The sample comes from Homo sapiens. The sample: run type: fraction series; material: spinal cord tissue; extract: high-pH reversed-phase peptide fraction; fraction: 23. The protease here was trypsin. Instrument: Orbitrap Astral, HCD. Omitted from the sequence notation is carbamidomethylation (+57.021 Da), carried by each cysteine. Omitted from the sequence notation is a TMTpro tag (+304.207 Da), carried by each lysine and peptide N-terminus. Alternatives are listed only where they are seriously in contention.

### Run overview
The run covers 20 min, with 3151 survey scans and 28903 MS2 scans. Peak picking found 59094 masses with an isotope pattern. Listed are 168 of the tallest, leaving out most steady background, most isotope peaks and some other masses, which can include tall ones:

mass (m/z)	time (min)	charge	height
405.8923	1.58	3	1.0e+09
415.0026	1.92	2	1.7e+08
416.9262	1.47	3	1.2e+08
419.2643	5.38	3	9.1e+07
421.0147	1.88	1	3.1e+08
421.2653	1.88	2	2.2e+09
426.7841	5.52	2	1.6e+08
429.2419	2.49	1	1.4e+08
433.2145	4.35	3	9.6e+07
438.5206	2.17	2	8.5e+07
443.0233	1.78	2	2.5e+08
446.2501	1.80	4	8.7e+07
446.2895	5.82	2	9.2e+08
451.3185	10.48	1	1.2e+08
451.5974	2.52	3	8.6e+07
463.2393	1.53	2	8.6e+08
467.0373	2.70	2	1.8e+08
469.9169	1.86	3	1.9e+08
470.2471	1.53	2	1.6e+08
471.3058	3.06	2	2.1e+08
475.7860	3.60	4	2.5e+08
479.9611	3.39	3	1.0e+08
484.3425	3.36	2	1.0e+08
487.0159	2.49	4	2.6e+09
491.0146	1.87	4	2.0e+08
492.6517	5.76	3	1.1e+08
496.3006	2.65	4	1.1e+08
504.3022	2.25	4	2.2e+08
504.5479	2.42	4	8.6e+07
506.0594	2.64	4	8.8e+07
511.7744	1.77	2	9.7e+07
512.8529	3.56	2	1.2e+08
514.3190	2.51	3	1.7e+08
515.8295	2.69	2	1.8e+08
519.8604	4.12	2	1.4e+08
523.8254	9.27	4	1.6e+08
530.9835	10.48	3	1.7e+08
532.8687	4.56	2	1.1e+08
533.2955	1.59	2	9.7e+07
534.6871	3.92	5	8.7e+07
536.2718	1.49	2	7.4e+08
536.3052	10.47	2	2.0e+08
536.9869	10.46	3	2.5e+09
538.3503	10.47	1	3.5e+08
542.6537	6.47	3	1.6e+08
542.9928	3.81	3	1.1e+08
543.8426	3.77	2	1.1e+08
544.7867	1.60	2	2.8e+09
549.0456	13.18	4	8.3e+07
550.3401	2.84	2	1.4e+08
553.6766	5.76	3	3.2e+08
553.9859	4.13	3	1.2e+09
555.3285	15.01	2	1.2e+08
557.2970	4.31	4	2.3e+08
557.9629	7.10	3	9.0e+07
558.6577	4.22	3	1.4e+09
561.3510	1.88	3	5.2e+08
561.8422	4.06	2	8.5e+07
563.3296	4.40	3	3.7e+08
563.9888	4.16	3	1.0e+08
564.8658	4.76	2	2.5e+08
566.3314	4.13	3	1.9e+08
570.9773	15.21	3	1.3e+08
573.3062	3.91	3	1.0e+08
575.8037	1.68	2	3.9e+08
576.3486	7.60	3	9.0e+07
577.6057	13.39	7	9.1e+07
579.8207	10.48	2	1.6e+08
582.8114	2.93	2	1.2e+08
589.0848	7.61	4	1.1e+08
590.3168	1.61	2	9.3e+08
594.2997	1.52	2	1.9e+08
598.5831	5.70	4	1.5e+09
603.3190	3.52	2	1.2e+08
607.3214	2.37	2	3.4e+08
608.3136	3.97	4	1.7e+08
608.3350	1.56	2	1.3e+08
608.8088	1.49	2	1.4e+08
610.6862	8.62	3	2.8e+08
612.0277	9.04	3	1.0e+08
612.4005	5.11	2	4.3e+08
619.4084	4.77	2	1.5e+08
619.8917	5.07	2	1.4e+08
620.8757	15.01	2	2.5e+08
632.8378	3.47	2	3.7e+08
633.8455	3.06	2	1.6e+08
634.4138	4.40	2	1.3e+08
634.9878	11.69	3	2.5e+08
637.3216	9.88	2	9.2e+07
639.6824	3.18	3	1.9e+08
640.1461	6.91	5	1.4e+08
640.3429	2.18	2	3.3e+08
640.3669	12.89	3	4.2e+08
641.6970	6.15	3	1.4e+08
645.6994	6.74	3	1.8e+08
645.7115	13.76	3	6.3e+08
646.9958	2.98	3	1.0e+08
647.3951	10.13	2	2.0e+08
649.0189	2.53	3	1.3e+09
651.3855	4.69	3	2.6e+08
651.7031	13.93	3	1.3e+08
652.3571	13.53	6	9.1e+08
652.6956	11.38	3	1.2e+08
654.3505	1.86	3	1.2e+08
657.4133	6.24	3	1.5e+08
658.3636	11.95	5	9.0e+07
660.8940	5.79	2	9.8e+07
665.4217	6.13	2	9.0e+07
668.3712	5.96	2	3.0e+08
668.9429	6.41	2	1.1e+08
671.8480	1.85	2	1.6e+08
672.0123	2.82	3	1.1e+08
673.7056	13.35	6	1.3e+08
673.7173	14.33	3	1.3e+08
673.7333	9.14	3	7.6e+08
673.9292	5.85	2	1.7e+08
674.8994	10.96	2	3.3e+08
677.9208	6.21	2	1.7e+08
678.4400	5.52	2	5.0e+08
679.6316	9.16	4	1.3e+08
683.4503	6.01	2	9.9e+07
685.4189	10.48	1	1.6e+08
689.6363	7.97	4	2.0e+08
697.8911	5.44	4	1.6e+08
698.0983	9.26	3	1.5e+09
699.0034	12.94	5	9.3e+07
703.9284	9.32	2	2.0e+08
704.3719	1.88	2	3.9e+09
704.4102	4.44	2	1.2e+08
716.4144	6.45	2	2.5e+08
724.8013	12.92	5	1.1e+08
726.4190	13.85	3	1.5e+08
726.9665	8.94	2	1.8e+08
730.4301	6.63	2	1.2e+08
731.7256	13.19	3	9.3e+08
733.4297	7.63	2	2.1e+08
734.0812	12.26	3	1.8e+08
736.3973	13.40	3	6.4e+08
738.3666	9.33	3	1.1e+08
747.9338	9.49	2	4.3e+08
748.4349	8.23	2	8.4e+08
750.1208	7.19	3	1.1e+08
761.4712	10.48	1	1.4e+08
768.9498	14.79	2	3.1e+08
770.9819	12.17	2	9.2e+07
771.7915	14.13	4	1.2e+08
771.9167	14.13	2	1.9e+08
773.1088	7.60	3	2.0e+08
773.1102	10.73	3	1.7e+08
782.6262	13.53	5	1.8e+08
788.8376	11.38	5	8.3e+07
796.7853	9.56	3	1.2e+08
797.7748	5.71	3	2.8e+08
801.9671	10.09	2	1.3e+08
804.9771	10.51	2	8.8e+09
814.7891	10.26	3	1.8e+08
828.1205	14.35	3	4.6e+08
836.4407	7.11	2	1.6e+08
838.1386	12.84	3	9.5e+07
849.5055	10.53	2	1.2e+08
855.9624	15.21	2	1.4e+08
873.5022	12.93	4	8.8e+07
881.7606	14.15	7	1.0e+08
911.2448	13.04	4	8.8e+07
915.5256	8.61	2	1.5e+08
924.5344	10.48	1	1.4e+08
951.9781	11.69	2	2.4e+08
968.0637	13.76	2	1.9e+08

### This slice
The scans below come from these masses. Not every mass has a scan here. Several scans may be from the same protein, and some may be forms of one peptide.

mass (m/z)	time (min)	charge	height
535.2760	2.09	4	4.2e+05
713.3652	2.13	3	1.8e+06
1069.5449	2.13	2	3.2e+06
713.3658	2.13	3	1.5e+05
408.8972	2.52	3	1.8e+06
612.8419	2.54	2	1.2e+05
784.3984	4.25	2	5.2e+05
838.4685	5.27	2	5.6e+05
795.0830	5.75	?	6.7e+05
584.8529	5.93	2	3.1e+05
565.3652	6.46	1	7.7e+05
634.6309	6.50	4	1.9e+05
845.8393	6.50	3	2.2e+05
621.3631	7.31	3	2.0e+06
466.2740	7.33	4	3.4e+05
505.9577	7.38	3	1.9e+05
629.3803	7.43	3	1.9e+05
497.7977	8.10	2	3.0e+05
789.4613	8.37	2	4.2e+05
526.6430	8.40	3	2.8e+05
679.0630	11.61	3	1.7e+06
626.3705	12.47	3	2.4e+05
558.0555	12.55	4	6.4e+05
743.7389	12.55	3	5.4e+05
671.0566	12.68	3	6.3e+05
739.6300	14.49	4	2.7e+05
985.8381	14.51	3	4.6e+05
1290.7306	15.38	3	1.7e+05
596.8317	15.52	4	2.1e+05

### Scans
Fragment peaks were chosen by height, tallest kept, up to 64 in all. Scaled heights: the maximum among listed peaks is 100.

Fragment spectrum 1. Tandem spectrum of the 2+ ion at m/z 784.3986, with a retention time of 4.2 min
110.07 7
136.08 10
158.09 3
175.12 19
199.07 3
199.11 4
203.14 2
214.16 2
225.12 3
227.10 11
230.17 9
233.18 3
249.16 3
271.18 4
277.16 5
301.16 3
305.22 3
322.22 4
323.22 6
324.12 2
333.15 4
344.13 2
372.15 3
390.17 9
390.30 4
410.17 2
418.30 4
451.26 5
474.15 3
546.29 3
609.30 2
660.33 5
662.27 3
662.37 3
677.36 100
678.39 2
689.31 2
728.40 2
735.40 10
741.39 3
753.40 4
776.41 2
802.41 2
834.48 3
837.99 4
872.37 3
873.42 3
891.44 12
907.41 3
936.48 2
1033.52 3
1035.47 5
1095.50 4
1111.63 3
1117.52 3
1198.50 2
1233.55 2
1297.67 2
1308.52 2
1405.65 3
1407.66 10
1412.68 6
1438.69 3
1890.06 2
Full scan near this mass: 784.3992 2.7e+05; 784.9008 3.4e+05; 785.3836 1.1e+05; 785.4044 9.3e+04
Match: IN(deam)ENDPEYIR (prob. 95%)
Interpreted peaks: immonium Y 136.08 | y(1)-NH3 158.09 | y(1) 175.12 | internal PE-CO 199.11 | internal PE 227.10 | y(2)-NH3 271.18 | whole tag 305.22 | internal PEY-H2O 372.15 | internal PEY 390.17 | a(1) 390.30 | b(1) 418.30 | y(3) 451.26 | internal N(deam)END 474.15 | y(5)-NH3 660.33 | b(3) 662.37 | y(5) 677.36 | b(4) 776.41 | b(5)-H2O 873.42 | b(5) 891.44 | y(8) 1035.47 | b(7) 1117.52

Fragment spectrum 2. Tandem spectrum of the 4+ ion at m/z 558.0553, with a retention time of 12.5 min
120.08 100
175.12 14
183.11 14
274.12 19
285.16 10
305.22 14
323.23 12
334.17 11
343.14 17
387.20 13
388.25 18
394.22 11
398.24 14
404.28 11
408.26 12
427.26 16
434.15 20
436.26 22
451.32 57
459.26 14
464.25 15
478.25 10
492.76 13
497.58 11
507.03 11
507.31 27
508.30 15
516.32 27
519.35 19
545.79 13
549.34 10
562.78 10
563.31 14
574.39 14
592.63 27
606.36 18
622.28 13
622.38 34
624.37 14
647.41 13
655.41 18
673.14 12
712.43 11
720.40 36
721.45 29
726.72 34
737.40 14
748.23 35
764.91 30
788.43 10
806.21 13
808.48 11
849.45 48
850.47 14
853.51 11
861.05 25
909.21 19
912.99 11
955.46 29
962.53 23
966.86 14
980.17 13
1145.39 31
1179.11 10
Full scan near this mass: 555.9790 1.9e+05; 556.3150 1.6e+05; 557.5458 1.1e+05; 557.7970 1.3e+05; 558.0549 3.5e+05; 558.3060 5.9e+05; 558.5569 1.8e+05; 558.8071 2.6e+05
Match: MLGNEICLCIVGNK (prob. 99%)
Interpreted peaks: internal LGN 285.16 | whole tag 305.22 | a(1) 408.26 | internal CLC 434.15 | b(1) 436.26 | y(1) 451.32 | b(2) 549.34 | b(3) 606.36 | y(3) 622.38 | b(4) 720.40 | y(4) 721.45 | b(5) 849.45 | b(6) 962.53

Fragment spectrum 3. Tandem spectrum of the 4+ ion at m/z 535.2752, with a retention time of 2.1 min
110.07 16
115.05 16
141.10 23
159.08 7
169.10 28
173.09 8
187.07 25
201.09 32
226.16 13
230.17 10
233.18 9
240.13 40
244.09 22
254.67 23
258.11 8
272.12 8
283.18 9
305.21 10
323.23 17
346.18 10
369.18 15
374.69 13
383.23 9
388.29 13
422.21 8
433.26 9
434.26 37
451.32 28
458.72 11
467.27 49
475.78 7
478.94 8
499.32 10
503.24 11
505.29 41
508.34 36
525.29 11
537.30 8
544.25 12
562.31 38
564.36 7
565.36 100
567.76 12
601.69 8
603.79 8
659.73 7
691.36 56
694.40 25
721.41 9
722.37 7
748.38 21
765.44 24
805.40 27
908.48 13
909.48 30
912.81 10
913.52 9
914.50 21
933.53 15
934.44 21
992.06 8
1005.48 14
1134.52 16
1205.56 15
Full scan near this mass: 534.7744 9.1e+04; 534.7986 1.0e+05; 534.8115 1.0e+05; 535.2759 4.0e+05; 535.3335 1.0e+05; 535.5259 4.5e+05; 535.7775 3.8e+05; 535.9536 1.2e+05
Match: EAGEGGEAEAPAAEGGK (prob. 99%)
Interpreted peaks: internal GG 115.05 | internal AP-CO 141.10 | internal GE-CO 159.08 | internal AP 169.10 | internal EA-CO 173.09 | internal GE 187.07 | internal EA 201.09 | y(1)++ 226.16 | internal APA 240.13 | internal GEG 244.09 | y(2)++ 254.67 | internal AGE 258.11 | internal AEA 272.12 | y(3)++ 283.18 | whole tag 305.21 | internal AEAP 369.18 | y(5)++ 383.23 | b(1) 434.26 | y(1) 451.32 | y(7)++ 467.27 | b(2) 505.29 | y(2) 508.34 | b(3) 562.31 | y(3) 565.36 | b(4) 691.36 | y(4) 694.40 | b(5) 748.38 | y(5) 765.44 | b(6) 805.40 | y(7) 933.53 | b(7) 934.44 | b(8) 1005.48 | b(9) 1134.52 | b(10) 1205.56

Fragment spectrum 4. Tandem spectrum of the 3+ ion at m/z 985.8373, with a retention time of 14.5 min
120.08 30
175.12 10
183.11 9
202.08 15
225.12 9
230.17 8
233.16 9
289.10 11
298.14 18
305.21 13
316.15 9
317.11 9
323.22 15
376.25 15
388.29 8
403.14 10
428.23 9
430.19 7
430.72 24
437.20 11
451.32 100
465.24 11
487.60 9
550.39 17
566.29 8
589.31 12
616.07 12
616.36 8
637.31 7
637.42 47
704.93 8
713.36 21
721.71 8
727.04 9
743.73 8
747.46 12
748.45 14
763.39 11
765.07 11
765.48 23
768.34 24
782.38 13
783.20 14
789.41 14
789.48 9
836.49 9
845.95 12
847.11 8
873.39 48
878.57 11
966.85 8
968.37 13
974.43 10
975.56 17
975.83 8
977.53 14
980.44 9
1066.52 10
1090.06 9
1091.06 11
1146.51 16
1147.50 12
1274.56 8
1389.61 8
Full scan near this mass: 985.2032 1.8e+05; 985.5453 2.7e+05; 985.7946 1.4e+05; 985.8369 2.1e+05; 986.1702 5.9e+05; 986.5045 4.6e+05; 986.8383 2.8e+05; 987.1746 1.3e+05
Match: CTFCICQNFLNSDLLQSVK (prob. 99%)
Interpreted peaks: immonium F 120.08 | whole tag 305.21 | internal NSD 317.11 | internal CQN 403.14 | internal LNSD 430.19 | y(1) 451.32 | b(1) 465.24 | y(2) 550.39 | b(2) 566.29 | y(3) 637.42 | b(3) 713.36 | y(4)-H2O 747.46 | y(4)-NH3 748.45 | y(4) 765.48 | b(4) 873.39 | y(5) 878.57 | b(6) 1146.51 | b(7) 1274.56

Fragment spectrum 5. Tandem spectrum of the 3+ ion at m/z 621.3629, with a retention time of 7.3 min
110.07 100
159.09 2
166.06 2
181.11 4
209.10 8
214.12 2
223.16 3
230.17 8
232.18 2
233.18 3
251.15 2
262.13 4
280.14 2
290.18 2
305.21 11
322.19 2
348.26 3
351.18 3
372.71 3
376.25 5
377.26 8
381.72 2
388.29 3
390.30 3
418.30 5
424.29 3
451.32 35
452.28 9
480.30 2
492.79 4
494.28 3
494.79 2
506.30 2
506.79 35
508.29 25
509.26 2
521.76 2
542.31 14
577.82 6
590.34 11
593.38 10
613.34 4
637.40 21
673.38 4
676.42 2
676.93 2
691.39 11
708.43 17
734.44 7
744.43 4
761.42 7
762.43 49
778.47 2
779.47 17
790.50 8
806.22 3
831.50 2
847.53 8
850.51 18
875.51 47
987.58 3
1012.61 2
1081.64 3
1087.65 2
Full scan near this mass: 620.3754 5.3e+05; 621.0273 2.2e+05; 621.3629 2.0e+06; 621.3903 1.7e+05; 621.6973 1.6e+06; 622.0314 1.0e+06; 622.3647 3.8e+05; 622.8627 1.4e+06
Match: LGDTALHAAAWK (prob. 99%)
Interpreted peaks: immonium H 110.07 | immonium W 159.09 | internal HA-CO 181.11 | internal HA 209.10 | internal AAA 214.12 | internal LH-CO 223.16 | internal LH 251.15 | internal HAA 280.14 | whole tag 305.21 | internal ALH 322.19 | internal HAAA 351.18 | y(4)-NH3++ 381.72 | a(1) 390.30 | b(1) 418.30 | y(1) 451.32 | y(6)++ 494.28 | b(7)++ 506.79 | b(8)++ 542.31 | b(9)++ 577.82 | b(3) 590.34 | b(10)++ 613.34 | y(2) 637.40 | b(4)-H2O 673.38 | b(4) 691.39 | y(3) 708.43 | a(5) 734.44 | b(5)-H2O 744.43 | b(5) 762.43 | y(4) 779.47 | y(5) 850.51 | b(6) 875.51 | y(6) 987.58

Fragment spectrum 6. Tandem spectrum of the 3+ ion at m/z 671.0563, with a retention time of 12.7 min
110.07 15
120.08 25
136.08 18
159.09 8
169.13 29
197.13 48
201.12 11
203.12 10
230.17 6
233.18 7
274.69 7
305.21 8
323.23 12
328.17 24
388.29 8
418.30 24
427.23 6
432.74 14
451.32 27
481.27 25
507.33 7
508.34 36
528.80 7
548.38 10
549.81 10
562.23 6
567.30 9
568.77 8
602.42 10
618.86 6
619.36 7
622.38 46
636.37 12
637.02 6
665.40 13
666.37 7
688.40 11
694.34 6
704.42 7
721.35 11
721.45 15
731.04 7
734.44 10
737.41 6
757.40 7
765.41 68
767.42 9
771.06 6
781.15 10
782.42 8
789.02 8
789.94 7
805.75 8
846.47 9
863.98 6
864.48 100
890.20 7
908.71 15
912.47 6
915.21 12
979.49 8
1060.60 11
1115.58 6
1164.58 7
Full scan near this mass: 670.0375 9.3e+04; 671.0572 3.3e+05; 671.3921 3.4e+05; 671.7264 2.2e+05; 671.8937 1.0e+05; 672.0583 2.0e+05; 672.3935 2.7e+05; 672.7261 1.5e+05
Match: ISMEVPVMVVNGK (prob. 99%)
Interpreted peaks: whole tag 305.21 | internal PVM 328.17 | b(1) 418.30 | internal VPVM 427.23 | y(1) 451.32 | y(2) 508.34 | y(3) 622.38 | b(3) 636.37 | y(10)++ 688.40 | y(4)-NH3 704.42 | y(4) 721.45 | a(4) 737.41 | b(4) 765.41 | b(5)-H2O 846.47 | b(5) 864.48 | b(7) 1060.60

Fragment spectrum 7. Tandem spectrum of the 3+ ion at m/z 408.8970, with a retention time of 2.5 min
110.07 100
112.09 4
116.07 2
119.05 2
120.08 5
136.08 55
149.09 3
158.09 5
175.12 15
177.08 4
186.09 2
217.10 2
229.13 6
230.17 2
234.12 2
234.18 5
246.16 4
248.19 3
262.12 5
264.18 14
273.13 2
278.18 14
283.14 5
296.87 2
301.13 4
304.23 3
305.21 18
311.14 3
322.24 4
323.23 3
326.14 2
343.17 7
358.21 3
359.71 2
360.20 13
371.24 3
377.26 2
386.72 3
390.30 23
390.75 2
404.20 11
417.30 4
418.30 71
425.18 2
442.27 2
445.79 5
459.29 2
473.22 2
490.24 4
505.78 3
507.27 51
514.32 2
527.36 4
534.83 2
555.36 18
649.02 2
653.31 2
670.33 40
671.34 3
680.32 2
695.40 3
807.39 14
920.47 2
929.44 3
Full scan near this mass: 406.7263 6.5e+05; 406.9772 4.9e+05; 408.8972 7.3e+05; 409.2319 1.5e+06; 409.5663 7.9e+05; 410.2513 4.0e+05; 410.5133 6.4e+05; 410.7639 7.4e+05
Match: LHYFNAR (prob. 99%)
Interpreted peaks: immonium H 110.07 | immonium R-NH3 112.09 | immonium F 120.08 | immonium Y 136.08 | y(1)-NH3 158.09 | y(1) 175.12 | internal NA 186.09 | y(2)-NH3 229.13 | internal FN-CO 234.12 | y(2) 246.16 | internal FN 262.12 | internal HY-CO 273.13 | b(2)++ 278.18 | internal YF-CO 283.14 | internal HY 301.13 | whole tag 305.21 | internal YF 311.14 | y(3)-NH3 343.17 | b(3)++ 359.71 | y(3) 360.20 | a(1) 390.30 | y(6)++ 404.20 | b(1) 418.30 | internal YFN 425.18 | y(4)-NH3 490.24 | y(4) 507.27 | a(2) 527.36 | b(2) 555.36 | y(5)-NH3 653.31 | y(5) 670.33 | y(6) 807.39

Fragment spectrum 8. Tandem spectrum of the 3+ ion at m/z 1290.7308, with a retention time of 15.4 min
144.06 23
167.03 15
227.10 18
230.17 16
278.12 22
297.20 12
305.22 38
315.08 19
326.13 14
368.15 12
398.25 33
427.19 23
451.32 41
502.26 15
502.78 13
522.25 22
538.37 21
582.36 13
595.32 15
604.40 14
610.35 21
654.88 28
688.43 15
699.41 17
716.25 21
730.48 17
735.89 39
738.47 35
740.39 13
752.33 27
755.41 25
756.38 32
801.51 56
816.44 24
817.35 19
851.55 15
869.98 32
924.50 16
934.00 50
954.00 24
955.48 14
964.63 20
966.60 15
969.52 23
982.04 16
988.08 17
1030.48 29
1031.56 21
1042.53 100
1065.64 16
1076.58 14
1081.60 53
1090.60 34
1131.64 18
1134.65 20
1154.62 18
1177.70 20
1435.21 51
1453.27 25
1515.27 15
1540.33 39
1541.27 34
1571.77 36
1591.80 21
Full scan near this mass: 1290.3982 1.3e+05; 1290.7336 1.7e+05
Match: KLTDENMSPLEALEPVLSSQNILSISK isolated at M+1 (prob. 75%)
Interpreted peaks: whole tag 305.22 | y(1) 451.32 | y(4) 738.47 | b(8)-H2O++ 755.41 | y(5) 851.55 | b(11)++ 934.00 | y(6) 964.63 | b(12)++ 969.52 | b(14)-H2O++ 1081.60 | b(14)++ 1090.60 | b(5)-H2O 1177.70 | b(21)++ 1453.27

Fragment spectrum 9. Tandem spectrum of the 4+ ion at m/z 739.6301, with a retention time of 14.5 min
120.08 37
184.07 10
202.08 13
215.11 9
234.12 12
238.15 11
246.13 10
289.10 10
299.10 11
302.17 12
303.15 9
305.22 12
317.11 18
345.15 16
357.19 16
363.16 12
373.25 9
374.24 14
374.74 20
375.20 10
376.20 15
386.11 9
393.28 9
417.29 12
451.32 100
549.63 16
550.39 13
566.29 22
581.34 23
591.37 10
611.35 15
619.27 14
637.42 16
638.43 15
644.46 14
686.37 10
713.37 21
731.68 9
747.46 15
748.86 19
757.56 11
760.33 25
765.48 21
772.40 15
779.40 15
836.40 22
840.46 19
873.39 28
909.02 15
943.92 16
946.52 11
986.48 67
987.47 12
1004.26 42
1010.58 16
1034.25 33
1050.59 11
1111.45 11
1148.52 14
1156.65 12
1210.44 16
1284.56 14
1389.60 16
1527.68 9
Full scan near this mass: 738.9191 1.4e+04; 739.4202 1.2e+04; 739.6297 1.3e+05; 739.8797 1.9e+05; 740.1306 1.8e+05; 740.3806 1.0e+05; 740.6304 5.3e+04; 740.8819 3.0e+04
Same neutral mass as scan 4, at another charge and at about the same time. The peaks in common include that scan's b(2), b(3), b(4), y(1), y(2), y(3) and y(4).
Match: CTFCICQNFLNSDLLQSVK (prob. 90%)
Interpreted peaks: immonium F 120.08 | whole tag 305.22 | y(4)-H2O++ 374.24 | y(4)-NH3++ 374.74 | internal NFL 375.20 | y(1) 451.32 | y(2) 550.39 | b(2) 566.29 | y(3) 637.42 | b(3) 713.37 | y(4)-H2O 747.46 | y(4) 765.48 | b(4) 873.39 | b(5) 986.48

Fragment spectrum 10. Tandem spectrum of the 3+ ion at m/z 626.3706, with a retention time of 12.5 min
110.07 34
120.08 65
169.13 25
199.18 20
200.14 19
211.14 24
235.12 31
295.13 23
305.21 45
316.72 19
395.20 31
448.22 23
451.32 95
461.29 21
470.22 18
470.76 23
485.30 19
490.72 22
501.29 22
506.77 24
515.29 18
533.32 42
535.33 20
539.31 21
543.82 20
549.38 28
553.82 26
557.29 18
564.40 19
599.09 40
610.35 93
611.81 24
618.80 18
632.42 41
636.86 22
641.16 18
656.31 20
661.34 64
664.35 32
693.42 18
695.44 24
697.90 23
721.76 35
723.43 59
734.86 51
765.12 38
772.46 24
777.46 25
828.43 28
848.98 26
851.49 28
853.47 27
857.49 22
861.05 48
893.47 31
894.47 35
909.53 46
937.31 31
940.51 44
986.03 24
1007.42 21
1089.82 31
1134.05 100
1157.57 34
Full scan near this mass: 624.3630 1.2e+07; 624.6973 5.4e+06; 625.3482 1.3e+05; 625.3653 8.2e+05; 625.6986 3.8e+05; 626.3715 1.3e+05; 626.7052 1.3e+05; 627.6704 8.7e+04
Match: AYALAGVSFEIK (prob. 65%)
Interpreted peaks: immonium F 120.08 | whole tag 305.21 | y(1) 451.32 | y(11)+++ 501.29 | y(7)-H2O++ 533.32 | b(2) 539.31 | y(2) 564.40 | b(3) 610.35 | a(4) 695.44 | b(4) 723.43 | b(6) 851.49 | y(5)-H2O 909.53

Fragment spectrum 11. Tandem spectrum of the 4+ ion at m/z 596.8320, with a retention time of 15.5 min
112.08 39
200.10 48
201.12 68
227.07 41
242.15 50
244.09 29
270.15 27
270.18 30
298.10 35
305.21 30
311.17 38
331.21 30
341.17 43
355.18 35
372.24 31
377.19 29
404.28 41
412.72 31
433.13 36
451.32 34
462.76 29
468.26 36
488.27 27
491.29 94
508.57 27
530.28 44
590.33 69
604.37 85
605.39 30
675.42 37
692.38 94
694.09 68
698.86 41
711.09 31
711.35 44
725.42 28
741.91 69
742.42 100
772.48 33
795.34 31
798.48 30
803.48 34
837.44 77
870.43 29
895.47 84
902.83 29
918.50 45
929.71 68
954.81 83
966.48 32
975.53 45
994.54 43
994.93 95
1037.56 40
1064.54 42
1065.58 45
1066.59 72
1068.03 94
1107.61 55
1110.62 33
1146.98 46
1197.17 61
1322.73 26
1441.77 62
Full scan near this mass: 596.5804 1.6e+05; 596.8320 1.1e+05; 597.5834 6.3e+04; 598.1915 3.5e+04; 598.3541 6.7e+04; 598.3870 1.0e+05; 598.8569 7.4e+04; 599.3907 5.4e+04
Match: WIAQDLSSLAGLLDQHGVR isolated at M+1 (prob. 99%)
Interpreted peaks: whole tag 305.21 | y(3) 331.21 | y(7)++ 412.72 | y(4) 468.26 | b(1) 491.29 | b(2) 604.37 | b(3) 675.42 | y(6) 711.35 | b(4) 803.48 | b(5) 918.50 | y(9) 994.54 | y(10) 1065.58 | y(10) isotope 1066.59

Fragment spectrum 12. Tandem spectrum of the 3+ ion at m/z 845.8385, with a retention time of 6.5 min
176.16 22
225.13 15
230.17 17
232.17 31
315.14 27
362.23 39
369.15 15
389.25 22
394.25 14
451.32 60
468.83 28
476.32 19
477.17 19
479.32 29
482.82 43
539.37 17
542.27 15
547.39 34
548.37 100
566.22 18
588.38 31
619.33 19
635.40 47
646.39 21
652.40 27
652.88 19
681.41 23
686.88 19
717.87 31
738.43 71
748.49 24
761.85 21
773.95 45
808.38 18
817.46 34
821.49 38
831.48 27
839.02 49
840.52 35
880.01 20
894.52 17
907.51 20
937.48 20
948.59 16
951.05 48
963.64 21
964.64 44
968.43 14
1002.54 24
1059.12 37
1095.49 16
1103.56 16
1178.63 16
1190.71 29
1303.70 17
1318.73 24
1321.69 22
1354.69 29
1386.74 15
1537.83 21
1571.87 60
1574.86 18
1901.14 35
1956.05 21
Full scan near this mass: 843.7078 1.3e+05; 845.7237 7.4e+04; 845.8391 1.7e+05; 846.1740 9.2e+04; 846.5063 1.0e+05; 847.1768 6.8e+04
Match: GLGKPGGQGDAIQLSPK (prob. 99%)
Interpreted peaks: b(1) 362.23 | y(1) 451.32 | b(4)++ 482.82 | y(2) 548.37 | b(7)++ 588.38 | y(3) 635.40 | b(8)++ 652.40 | b(10)++ 738.43 | y(4) 748.49 | b(11)++ 773.95 | b(12)-H2O++ 821.49 | b(13)++ 894.52 | b(14)++ 951.05 | b(4) 964.64 | y(13) 1571.87 | b(14) 1901.14

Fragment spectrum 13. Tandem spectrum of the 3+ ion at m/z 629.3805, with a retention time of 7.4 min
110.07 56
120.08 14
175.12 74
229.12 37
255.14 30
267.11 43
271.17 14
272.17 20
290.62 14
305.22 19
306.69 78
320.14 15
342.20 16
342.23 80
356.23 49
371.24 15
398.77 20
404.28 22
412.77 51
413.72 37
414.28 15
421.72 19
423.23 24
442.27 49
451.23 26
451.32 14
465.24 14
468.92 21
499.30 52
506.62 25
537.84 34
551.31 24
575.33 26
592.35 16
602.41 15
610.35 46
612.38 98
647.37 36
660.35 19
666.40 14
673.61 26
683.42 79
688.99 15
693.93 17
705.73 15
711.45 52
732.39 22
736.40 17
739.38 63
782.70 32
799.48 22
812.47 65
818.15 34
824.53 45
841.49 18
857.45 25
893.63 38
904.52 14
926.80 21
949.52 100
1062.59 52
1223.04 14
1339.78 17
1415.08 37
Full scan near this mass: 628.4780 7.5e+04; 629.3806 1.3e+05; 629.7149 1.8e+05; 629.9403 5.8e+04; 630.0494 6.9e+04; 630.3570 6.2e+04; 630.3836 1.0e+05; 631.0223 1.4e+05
Match: HLGVLLHEAIQVPR (prob. 98%)
Interpreted peaks: immonium H 110.07 | y(1) 175.12 | y(2)-NH3 255.14 | internal HE 267.11 | y(2) 272.17 | whole tag 305.22 | b(3)++ 306.69 | b(4)++ 356.23 | y(3) 371.24 | b(5)++ 412.77 | a(1) 414.28 | b(1) 442.27 | internal LHEA 451.23 | y(4) 499.30 | b(7)++ 537.84 | b(3) 612.38 | y(12)++ 666.40 | y(6) 683.42 | b(4) 711.45 | b(12)-NH3++ 799.48 | y(7) 812.47 | b(5) 824.53 | y(8) 949.52 | y(9) 1062.59

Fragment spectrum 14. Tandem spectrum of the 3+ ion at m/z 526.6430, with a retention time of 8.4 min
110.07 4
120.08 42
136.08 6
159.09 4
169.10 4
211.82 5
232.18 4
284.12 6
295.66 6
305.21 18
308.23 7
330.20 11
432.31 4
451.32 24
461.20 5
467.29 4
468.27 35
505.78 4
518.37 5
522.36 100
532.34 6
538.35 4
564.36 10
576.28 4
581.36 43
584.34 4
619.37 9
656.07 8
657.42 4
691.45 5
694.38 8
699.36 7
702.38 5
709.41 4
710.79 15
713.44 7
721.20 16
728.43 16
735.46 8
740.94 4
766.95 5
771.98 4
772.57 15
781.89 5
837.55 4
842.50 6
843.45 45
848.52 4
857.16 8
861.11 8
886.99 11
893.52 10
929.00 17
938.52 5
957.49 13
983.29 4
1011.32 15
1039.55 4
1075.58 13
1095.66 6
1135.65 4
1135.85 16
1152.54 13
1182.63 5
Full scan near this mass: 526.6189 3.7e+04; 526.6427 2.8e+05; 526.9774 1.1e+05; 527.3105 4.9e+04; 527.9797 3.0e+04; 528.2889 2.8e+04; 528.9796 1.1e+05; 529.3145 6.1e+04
Match: YIFDNVAK (prob. 99%)
Interpreted peaks: immonium F 120.08 | immonium Y 136.08 | whole tag 305.21 | y(1) 451.32 | b(1) 468.27 | y(2) 522.36 | b(2) 581.36 | b(3) 728.43 | y(4) 735.46 | b(4) 843.45 | b(5) 957.49 | b(6)-NH3 1039.55

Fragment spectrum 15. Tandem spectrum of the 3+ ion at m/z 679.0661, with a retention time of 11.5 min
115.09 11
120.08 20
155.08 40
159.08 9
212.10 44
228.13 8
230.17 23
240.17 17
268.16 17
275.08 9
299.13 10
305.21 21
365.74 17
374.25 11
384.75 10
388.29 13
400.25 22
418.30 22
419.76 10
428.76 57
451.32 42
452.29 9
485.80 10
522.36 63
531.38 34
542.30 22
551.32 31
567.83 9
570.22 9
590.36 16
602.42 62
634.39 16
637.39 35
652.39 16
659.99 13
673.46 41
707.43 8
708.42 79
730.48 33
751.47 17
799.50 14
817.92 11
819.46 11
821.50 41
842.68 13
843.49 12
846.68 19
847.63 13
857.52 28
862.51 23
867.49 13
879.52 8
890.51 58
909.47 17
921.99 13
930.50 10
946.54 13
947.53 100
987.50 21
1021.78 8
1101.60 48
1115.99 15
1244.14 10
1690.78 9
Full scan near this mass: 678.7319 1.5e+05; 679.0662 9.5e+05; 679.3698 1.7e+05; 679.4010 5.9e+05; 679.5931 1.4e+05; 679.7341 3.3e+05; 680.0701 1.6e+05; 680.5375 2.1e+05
Match: LLAAGCGPGLLADAK (prob. 99%)
Interpreted peaks: internal GP 155.08 | internal GPG 212.10 | internal PGL 268.16 | internal GCG 275.08 | whole tag 305.21 | b(1) 418.30 | y(1) 451.32 | internal PGLLA 452.29 | y(2) 522.36 | b(2) 531.38 | b(3) 602.42 | y(3) 637.39 | b(4) 673.46 | y(4) 708.42 | b(5) 730.48 | y(5) 821.50 | a(6) 862.51 | b(6) 890.51 | b(7) 947.53 | b(9) 1101.60

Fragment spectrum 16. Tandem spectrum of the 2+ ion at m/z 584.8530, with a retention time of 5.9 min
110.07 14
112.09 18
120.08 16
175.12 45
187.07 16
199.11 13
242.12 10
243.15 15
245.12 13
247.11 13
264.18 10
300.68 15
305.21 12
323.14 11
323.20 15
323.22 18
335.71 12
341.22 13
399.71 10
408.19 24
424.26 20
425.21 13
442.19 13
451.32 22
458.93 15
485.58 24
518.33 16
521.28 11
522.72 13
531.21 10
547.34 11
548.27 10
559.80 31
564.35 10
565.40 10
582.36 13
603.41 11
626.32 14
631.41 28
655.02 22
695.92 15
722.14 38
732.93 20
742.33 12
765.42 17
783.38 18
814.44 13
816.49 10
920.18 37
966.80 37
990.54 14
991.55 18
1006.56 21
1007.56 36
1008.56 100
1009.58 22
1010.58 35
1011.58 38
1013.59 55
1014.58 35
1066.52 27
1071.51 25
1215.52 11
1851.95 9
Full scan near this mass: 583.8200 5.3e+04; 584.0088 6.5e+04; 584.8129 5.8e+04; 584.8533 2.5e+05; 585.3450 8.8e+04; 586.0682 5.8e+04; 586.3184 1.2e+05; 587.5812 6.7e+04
Match: VNLLYSR (prob. 90%)
Interpreted peaks: immonium R-NH3 112.09 | y(1) 175.12 | y(2)-NH3 245.12 | whole tag 305.21 | y(3)-NH3 408.19 | y(3) 425.21 | b(2) 518.33 | y(4)-NH3 521.28 | a(3) 603.41 | b(3) 631.41 | y(6) 765.42

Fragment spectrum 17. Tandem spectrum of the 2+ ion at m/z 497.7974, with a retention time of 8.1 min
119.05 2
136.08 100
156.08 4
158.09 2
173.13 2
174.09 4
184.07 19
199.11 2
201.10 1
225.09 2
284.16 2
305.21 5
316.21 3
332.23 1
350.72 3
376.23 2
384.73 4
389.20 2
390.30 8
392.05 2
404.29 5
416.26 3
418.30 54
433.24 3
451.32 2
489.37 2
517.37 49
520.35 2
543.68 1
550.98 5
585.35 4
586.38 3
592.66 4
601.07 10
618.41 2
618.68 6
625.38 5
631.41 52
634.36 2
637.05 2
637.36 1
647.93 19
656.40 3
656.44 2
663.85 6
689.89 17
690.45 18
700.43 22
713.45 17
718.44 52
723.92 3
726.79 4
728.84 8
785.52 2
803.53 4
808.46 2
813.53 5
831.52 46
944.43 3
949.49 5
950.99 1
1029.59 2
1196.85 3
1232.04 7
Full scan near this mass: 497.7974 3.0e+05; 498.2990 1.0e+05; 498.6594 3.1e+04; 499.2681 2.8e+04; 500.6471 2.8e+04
Match: unknown

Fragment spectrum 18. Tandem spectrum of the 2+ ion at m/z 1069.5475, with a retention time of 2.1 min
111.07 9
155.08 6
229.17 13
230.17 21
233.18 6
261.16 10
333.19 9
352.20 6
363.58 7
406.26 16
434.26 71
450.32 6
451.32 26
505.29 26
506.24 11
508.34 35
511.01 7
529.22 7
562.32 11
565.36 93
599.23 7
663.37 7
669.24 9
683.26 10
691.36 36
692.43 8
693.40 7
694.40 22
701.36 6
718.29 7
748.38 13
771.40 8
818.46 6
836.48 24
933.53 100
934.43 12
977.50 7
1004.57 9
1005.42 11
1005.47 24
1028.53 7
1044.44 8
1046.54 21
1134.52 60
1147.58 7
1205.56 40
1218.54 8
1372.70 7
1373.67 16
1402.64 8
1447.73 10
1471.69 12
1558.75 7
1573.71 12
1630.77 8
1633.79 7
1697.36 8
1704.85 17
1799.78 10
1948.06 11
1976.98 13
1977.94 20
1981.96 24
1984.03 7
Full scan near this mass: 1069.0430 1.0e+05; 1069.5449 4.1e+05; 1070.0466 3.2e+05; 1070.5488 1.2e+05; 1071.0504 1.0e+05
Same neutral mass as scan 3, at another charge and at about the same time. The peaks in common include that scan's b(8), b(9), b(10), y(1), y(2), y(3), y(4) and y(7).
Match: EAGEGGEAEAPAAEGGK (prob. 99%)
Interpreted peaks: a(1) 406.26 | b(1) 434.26 | y(1) 451.32 | b(2) 505.29 | y(2) 508.34 | b(3) 562.32 | y(3) 565.36 | b(4) 691.36 | y(4) 694.40 | b(5) 748.38 | y(6)-H2O 818.46 | y(6) 836.48 | y(7) 933.53 | b(7) 934.43 | y(8) 1004.57 | b(8) 1005.47 | b(9) 1134.52 | b(10) 1205.56 | y(12)-H2O 1372.70 | b(12) 1373.67 | y(13) 1447.73 | y(14)-H2O 1558.75 | b(14) 1573.71 | b(15) 1630.77 | y(15) 1633.79 | y(16) 1704.85

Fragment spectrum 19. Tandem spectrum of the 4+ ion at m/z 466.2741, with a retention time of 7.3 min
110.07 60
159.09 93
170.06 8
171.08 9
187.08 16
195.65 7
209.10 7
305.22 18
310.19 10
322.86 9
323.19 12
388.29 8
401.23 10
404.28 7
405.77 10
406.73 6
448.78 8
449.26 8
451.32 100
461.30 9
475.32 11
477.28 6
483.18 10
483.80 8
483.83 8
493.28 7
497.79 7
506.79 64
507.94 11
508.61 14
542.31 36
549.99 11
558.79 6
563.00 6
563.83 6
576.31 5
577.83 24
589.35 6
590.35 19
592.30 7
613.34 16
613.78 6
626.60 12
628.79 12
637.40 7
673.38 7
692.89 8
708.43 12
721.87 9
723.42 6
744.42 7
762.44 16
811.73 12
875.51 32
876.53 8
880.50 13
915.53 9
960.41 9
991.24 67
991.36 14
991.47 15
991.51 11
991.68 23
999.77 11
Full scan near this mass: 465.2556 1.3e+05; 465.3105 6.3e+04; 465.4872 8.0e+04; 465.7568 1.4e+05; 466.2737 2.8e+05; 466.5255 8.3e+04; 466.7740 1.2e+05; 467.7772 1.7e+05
The same neutral mass as scan 5, at another charge and at about the same time. Shared peaks include that scan's b(6), b(7)++, b(8)++, b(9)++, b(10)++, y(1), y(2) and y(3).
Match: LGDTALHAAAWK (prob. 99%)
Interpreted peaks: immonium H 110.07 | immonium W 159.09 | internal HA 209.10 | whole tag 305.22 | y(1) 451.32 | b(2) 475.32 | b(7)-H2O++ 497.79 | b(7)++ 506.79 | b(8)++ 542.31 | b(9)++ 577.83 | b(3) 590.35 | b(10)++ 613.34 | y(2) 637.40 | b(4)-H2O 673.38 | y(3) 708.43 | b(5)-H2O 744.42 | b(5) 762.44 | b(6) 875.51

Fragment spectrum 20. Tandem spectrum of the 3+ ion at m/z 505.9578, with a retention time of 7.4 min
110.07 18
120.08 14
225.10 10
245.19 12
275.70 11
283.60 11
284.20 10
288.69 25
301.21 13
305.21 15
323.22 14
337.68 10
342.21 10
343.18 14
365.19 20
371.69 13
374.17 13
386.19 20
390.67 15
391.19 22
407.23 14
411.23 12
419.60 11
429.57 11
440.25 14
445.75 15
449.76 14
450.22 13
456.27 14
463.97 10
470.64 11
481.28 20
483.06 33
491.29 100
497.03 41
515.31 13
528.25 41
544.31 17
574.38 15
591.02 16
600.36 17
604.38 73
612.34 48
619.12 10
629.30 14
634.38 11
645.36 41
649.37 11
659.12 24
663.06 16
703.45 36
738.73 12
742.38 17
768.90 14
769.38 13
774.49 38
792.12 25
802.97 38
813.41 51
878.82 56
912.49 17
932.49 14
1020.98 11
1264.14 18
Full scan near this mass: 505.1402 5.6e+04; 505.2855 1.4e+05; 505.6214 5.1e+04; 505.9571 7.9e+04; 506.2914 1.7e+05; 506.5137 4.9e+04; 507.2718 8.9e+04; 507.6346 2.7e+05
Match: WIVALTHSER (prob. 99%)
Interpreted peaks: immonium H 110.07 | internal IVA 284.20 | whole tag 305.21 | y(6)++ 371.69 | y(3)-NH3 374.17 | y(3) 391.19 | b(1) 491.29 | y(4) 528.25 | b(2) 604.38 | y(5) 629.30 | b(3) 703.45 | y(6) 742.38 | b(4) 774.49 | y(7) 813.41 | y(8) 912.49

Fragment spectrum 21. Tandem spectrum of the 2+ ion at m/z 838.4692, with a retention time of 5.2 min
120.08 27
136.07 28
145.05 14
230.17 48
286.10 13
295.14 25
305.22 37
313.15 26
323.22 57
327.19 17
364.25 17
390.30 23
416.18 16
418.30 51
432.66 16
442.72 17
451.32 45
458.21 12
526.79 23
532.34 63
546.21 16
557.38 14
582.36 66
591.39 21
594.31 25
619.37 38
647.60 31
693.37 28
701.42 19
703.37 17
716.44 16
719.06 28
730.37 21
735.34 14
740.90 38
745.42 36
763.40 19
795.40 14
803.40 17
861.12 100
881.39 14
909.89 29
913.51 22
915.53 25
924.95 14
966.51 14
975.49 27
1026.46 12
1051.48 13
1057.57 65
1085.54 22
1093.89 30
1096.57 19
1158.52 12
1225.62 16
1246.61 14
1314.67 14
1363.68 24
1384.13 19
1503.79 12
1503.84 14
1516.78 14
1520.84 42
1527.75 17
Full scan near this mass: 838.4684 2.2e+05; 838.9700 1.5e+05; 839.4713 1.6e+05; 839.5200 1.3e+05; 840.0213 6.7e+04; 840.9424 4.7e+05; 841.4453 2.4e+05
Match: LNSPNTYMK (prob. 99%)
Interpreted peaks: immonium Y 136.07 | internal PNT-H2O 295.14 | internal PNT 313.15 | a(1) 390.30 | b(1) 418.30 | y(1) 451.32 | b(2) 532.34 | y(2) 582.36 | a(3) 591.39 | b(3) 619.37 | b(4) 716.44 | y(3) 745.42 | b(6)-H2O 913.51 | y(6) 1057.57 | b(8) 1225.62

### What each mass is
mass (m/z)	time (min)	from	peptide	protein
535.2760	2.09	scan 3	EAGEGGEAEAPAAEGGK	MARCKS
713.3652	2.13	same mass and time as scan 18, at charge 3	EAGEGGEAEAPAAEGGK	MARCKS
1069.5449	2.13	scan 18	EAGEGGEAEAPAAEGGK	MARCKS
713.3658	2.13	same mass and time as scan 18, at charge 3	EAGEGGEAEAPAAEGGK	MARCKS
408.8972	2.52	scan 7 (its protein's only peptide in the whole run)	LHYFNAR	GSTA1 (rests on one peptide)
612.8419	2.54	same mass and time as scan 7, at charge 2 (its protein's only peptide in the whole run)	LHYFNAR	GSTA1 (rests on one peptide)
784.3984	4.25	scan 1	IN(deam)ENDPEYIR	ADD3
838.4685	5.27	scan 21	LNSPNTYMK	ADD3
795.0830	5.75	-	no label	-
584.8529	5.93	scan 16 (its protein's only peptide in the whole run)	VNLLYSR	ECH1 (rests on one peptide)
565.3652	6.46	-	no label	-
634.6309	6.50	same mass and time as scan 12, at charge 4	GLGKPGGQGDAIQLSPK	ARHGEF16
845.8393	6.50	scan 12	GLGKPGGQGDAIQLSPK	ARHGEF16
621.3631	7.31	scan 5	LGDTALHAAAWK	OSTF1
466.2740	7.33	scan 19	LGDTALHAAAWK	OSTF1
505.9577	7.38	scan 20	WIVALTHSER	ARHGEF16
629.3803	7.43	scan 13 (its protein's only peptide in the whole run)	HLGVLLHEAIQVPR	DRP2 (rests on one peptide)
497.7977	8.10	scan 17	no label	-
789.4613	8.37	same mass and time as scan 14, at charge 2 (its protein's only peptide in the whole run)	YIFDNVAK	RCN1 (rests on one peptide)
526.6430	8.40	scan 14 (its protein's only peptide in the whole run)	YIFDNVAK	RCN1 (rests on one peptide)
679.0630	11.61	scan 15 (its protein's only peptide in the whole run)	LLAAGCGPGLLADAK	PHAF1 (rests on one peptide)
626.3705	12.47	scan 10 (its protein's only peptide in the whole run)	AYALAGVSFEIK (uncertain)	NOMO1 (or a close relative), if the peptide is right (rests on one peptide)
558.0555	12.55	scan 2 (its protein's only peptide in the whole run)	MLGNEICLCIVGNK	RAB21 (rests on one peptide)
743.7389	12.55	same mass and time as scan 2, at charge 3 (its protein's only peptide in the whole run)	MLGNEICLCIVGNK	RAB21 (rests on one peptide)
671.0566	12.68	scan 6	ISMEVPVMVVNGK	ADD3
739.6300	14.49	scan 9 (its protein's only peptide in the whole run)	CTFCICQNFLNSDLLQSVK	RHOT1 (or a close relative) (rests on one peptide)
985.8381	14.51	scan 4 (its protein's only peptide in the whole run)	CTFCICQNFLNSDLLQSVK	RHOT1 (or a close relative) (rests on one peptide)
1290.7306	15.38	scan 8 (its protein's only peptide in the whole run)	KLTDENMSPLEALEPVLSSQNILSISK isolated at M+1 (uncertain)	NBAS, if the peptide is right (rests on one peptide)
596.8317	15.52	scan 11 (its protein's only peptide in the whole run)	WIAQDLSSLAGLLDQHGVR isolated at M+1	PRXL2B (rests on one peptide)

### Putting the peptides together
- Scans 1, 6 and 21: 3 peptides of Gamma-adducin (ADD3, Q9UEY8). These scans cover residues 28-37, 440-448 and 620-632 of its 706 residues.
- Scans 12 and 20: 2 peptides of Rho guanine nucleotide exchange factor 16 (ARHGEF16, Q5VV41). These scans cover residues 160-176 and 611-620 of its 709 residues.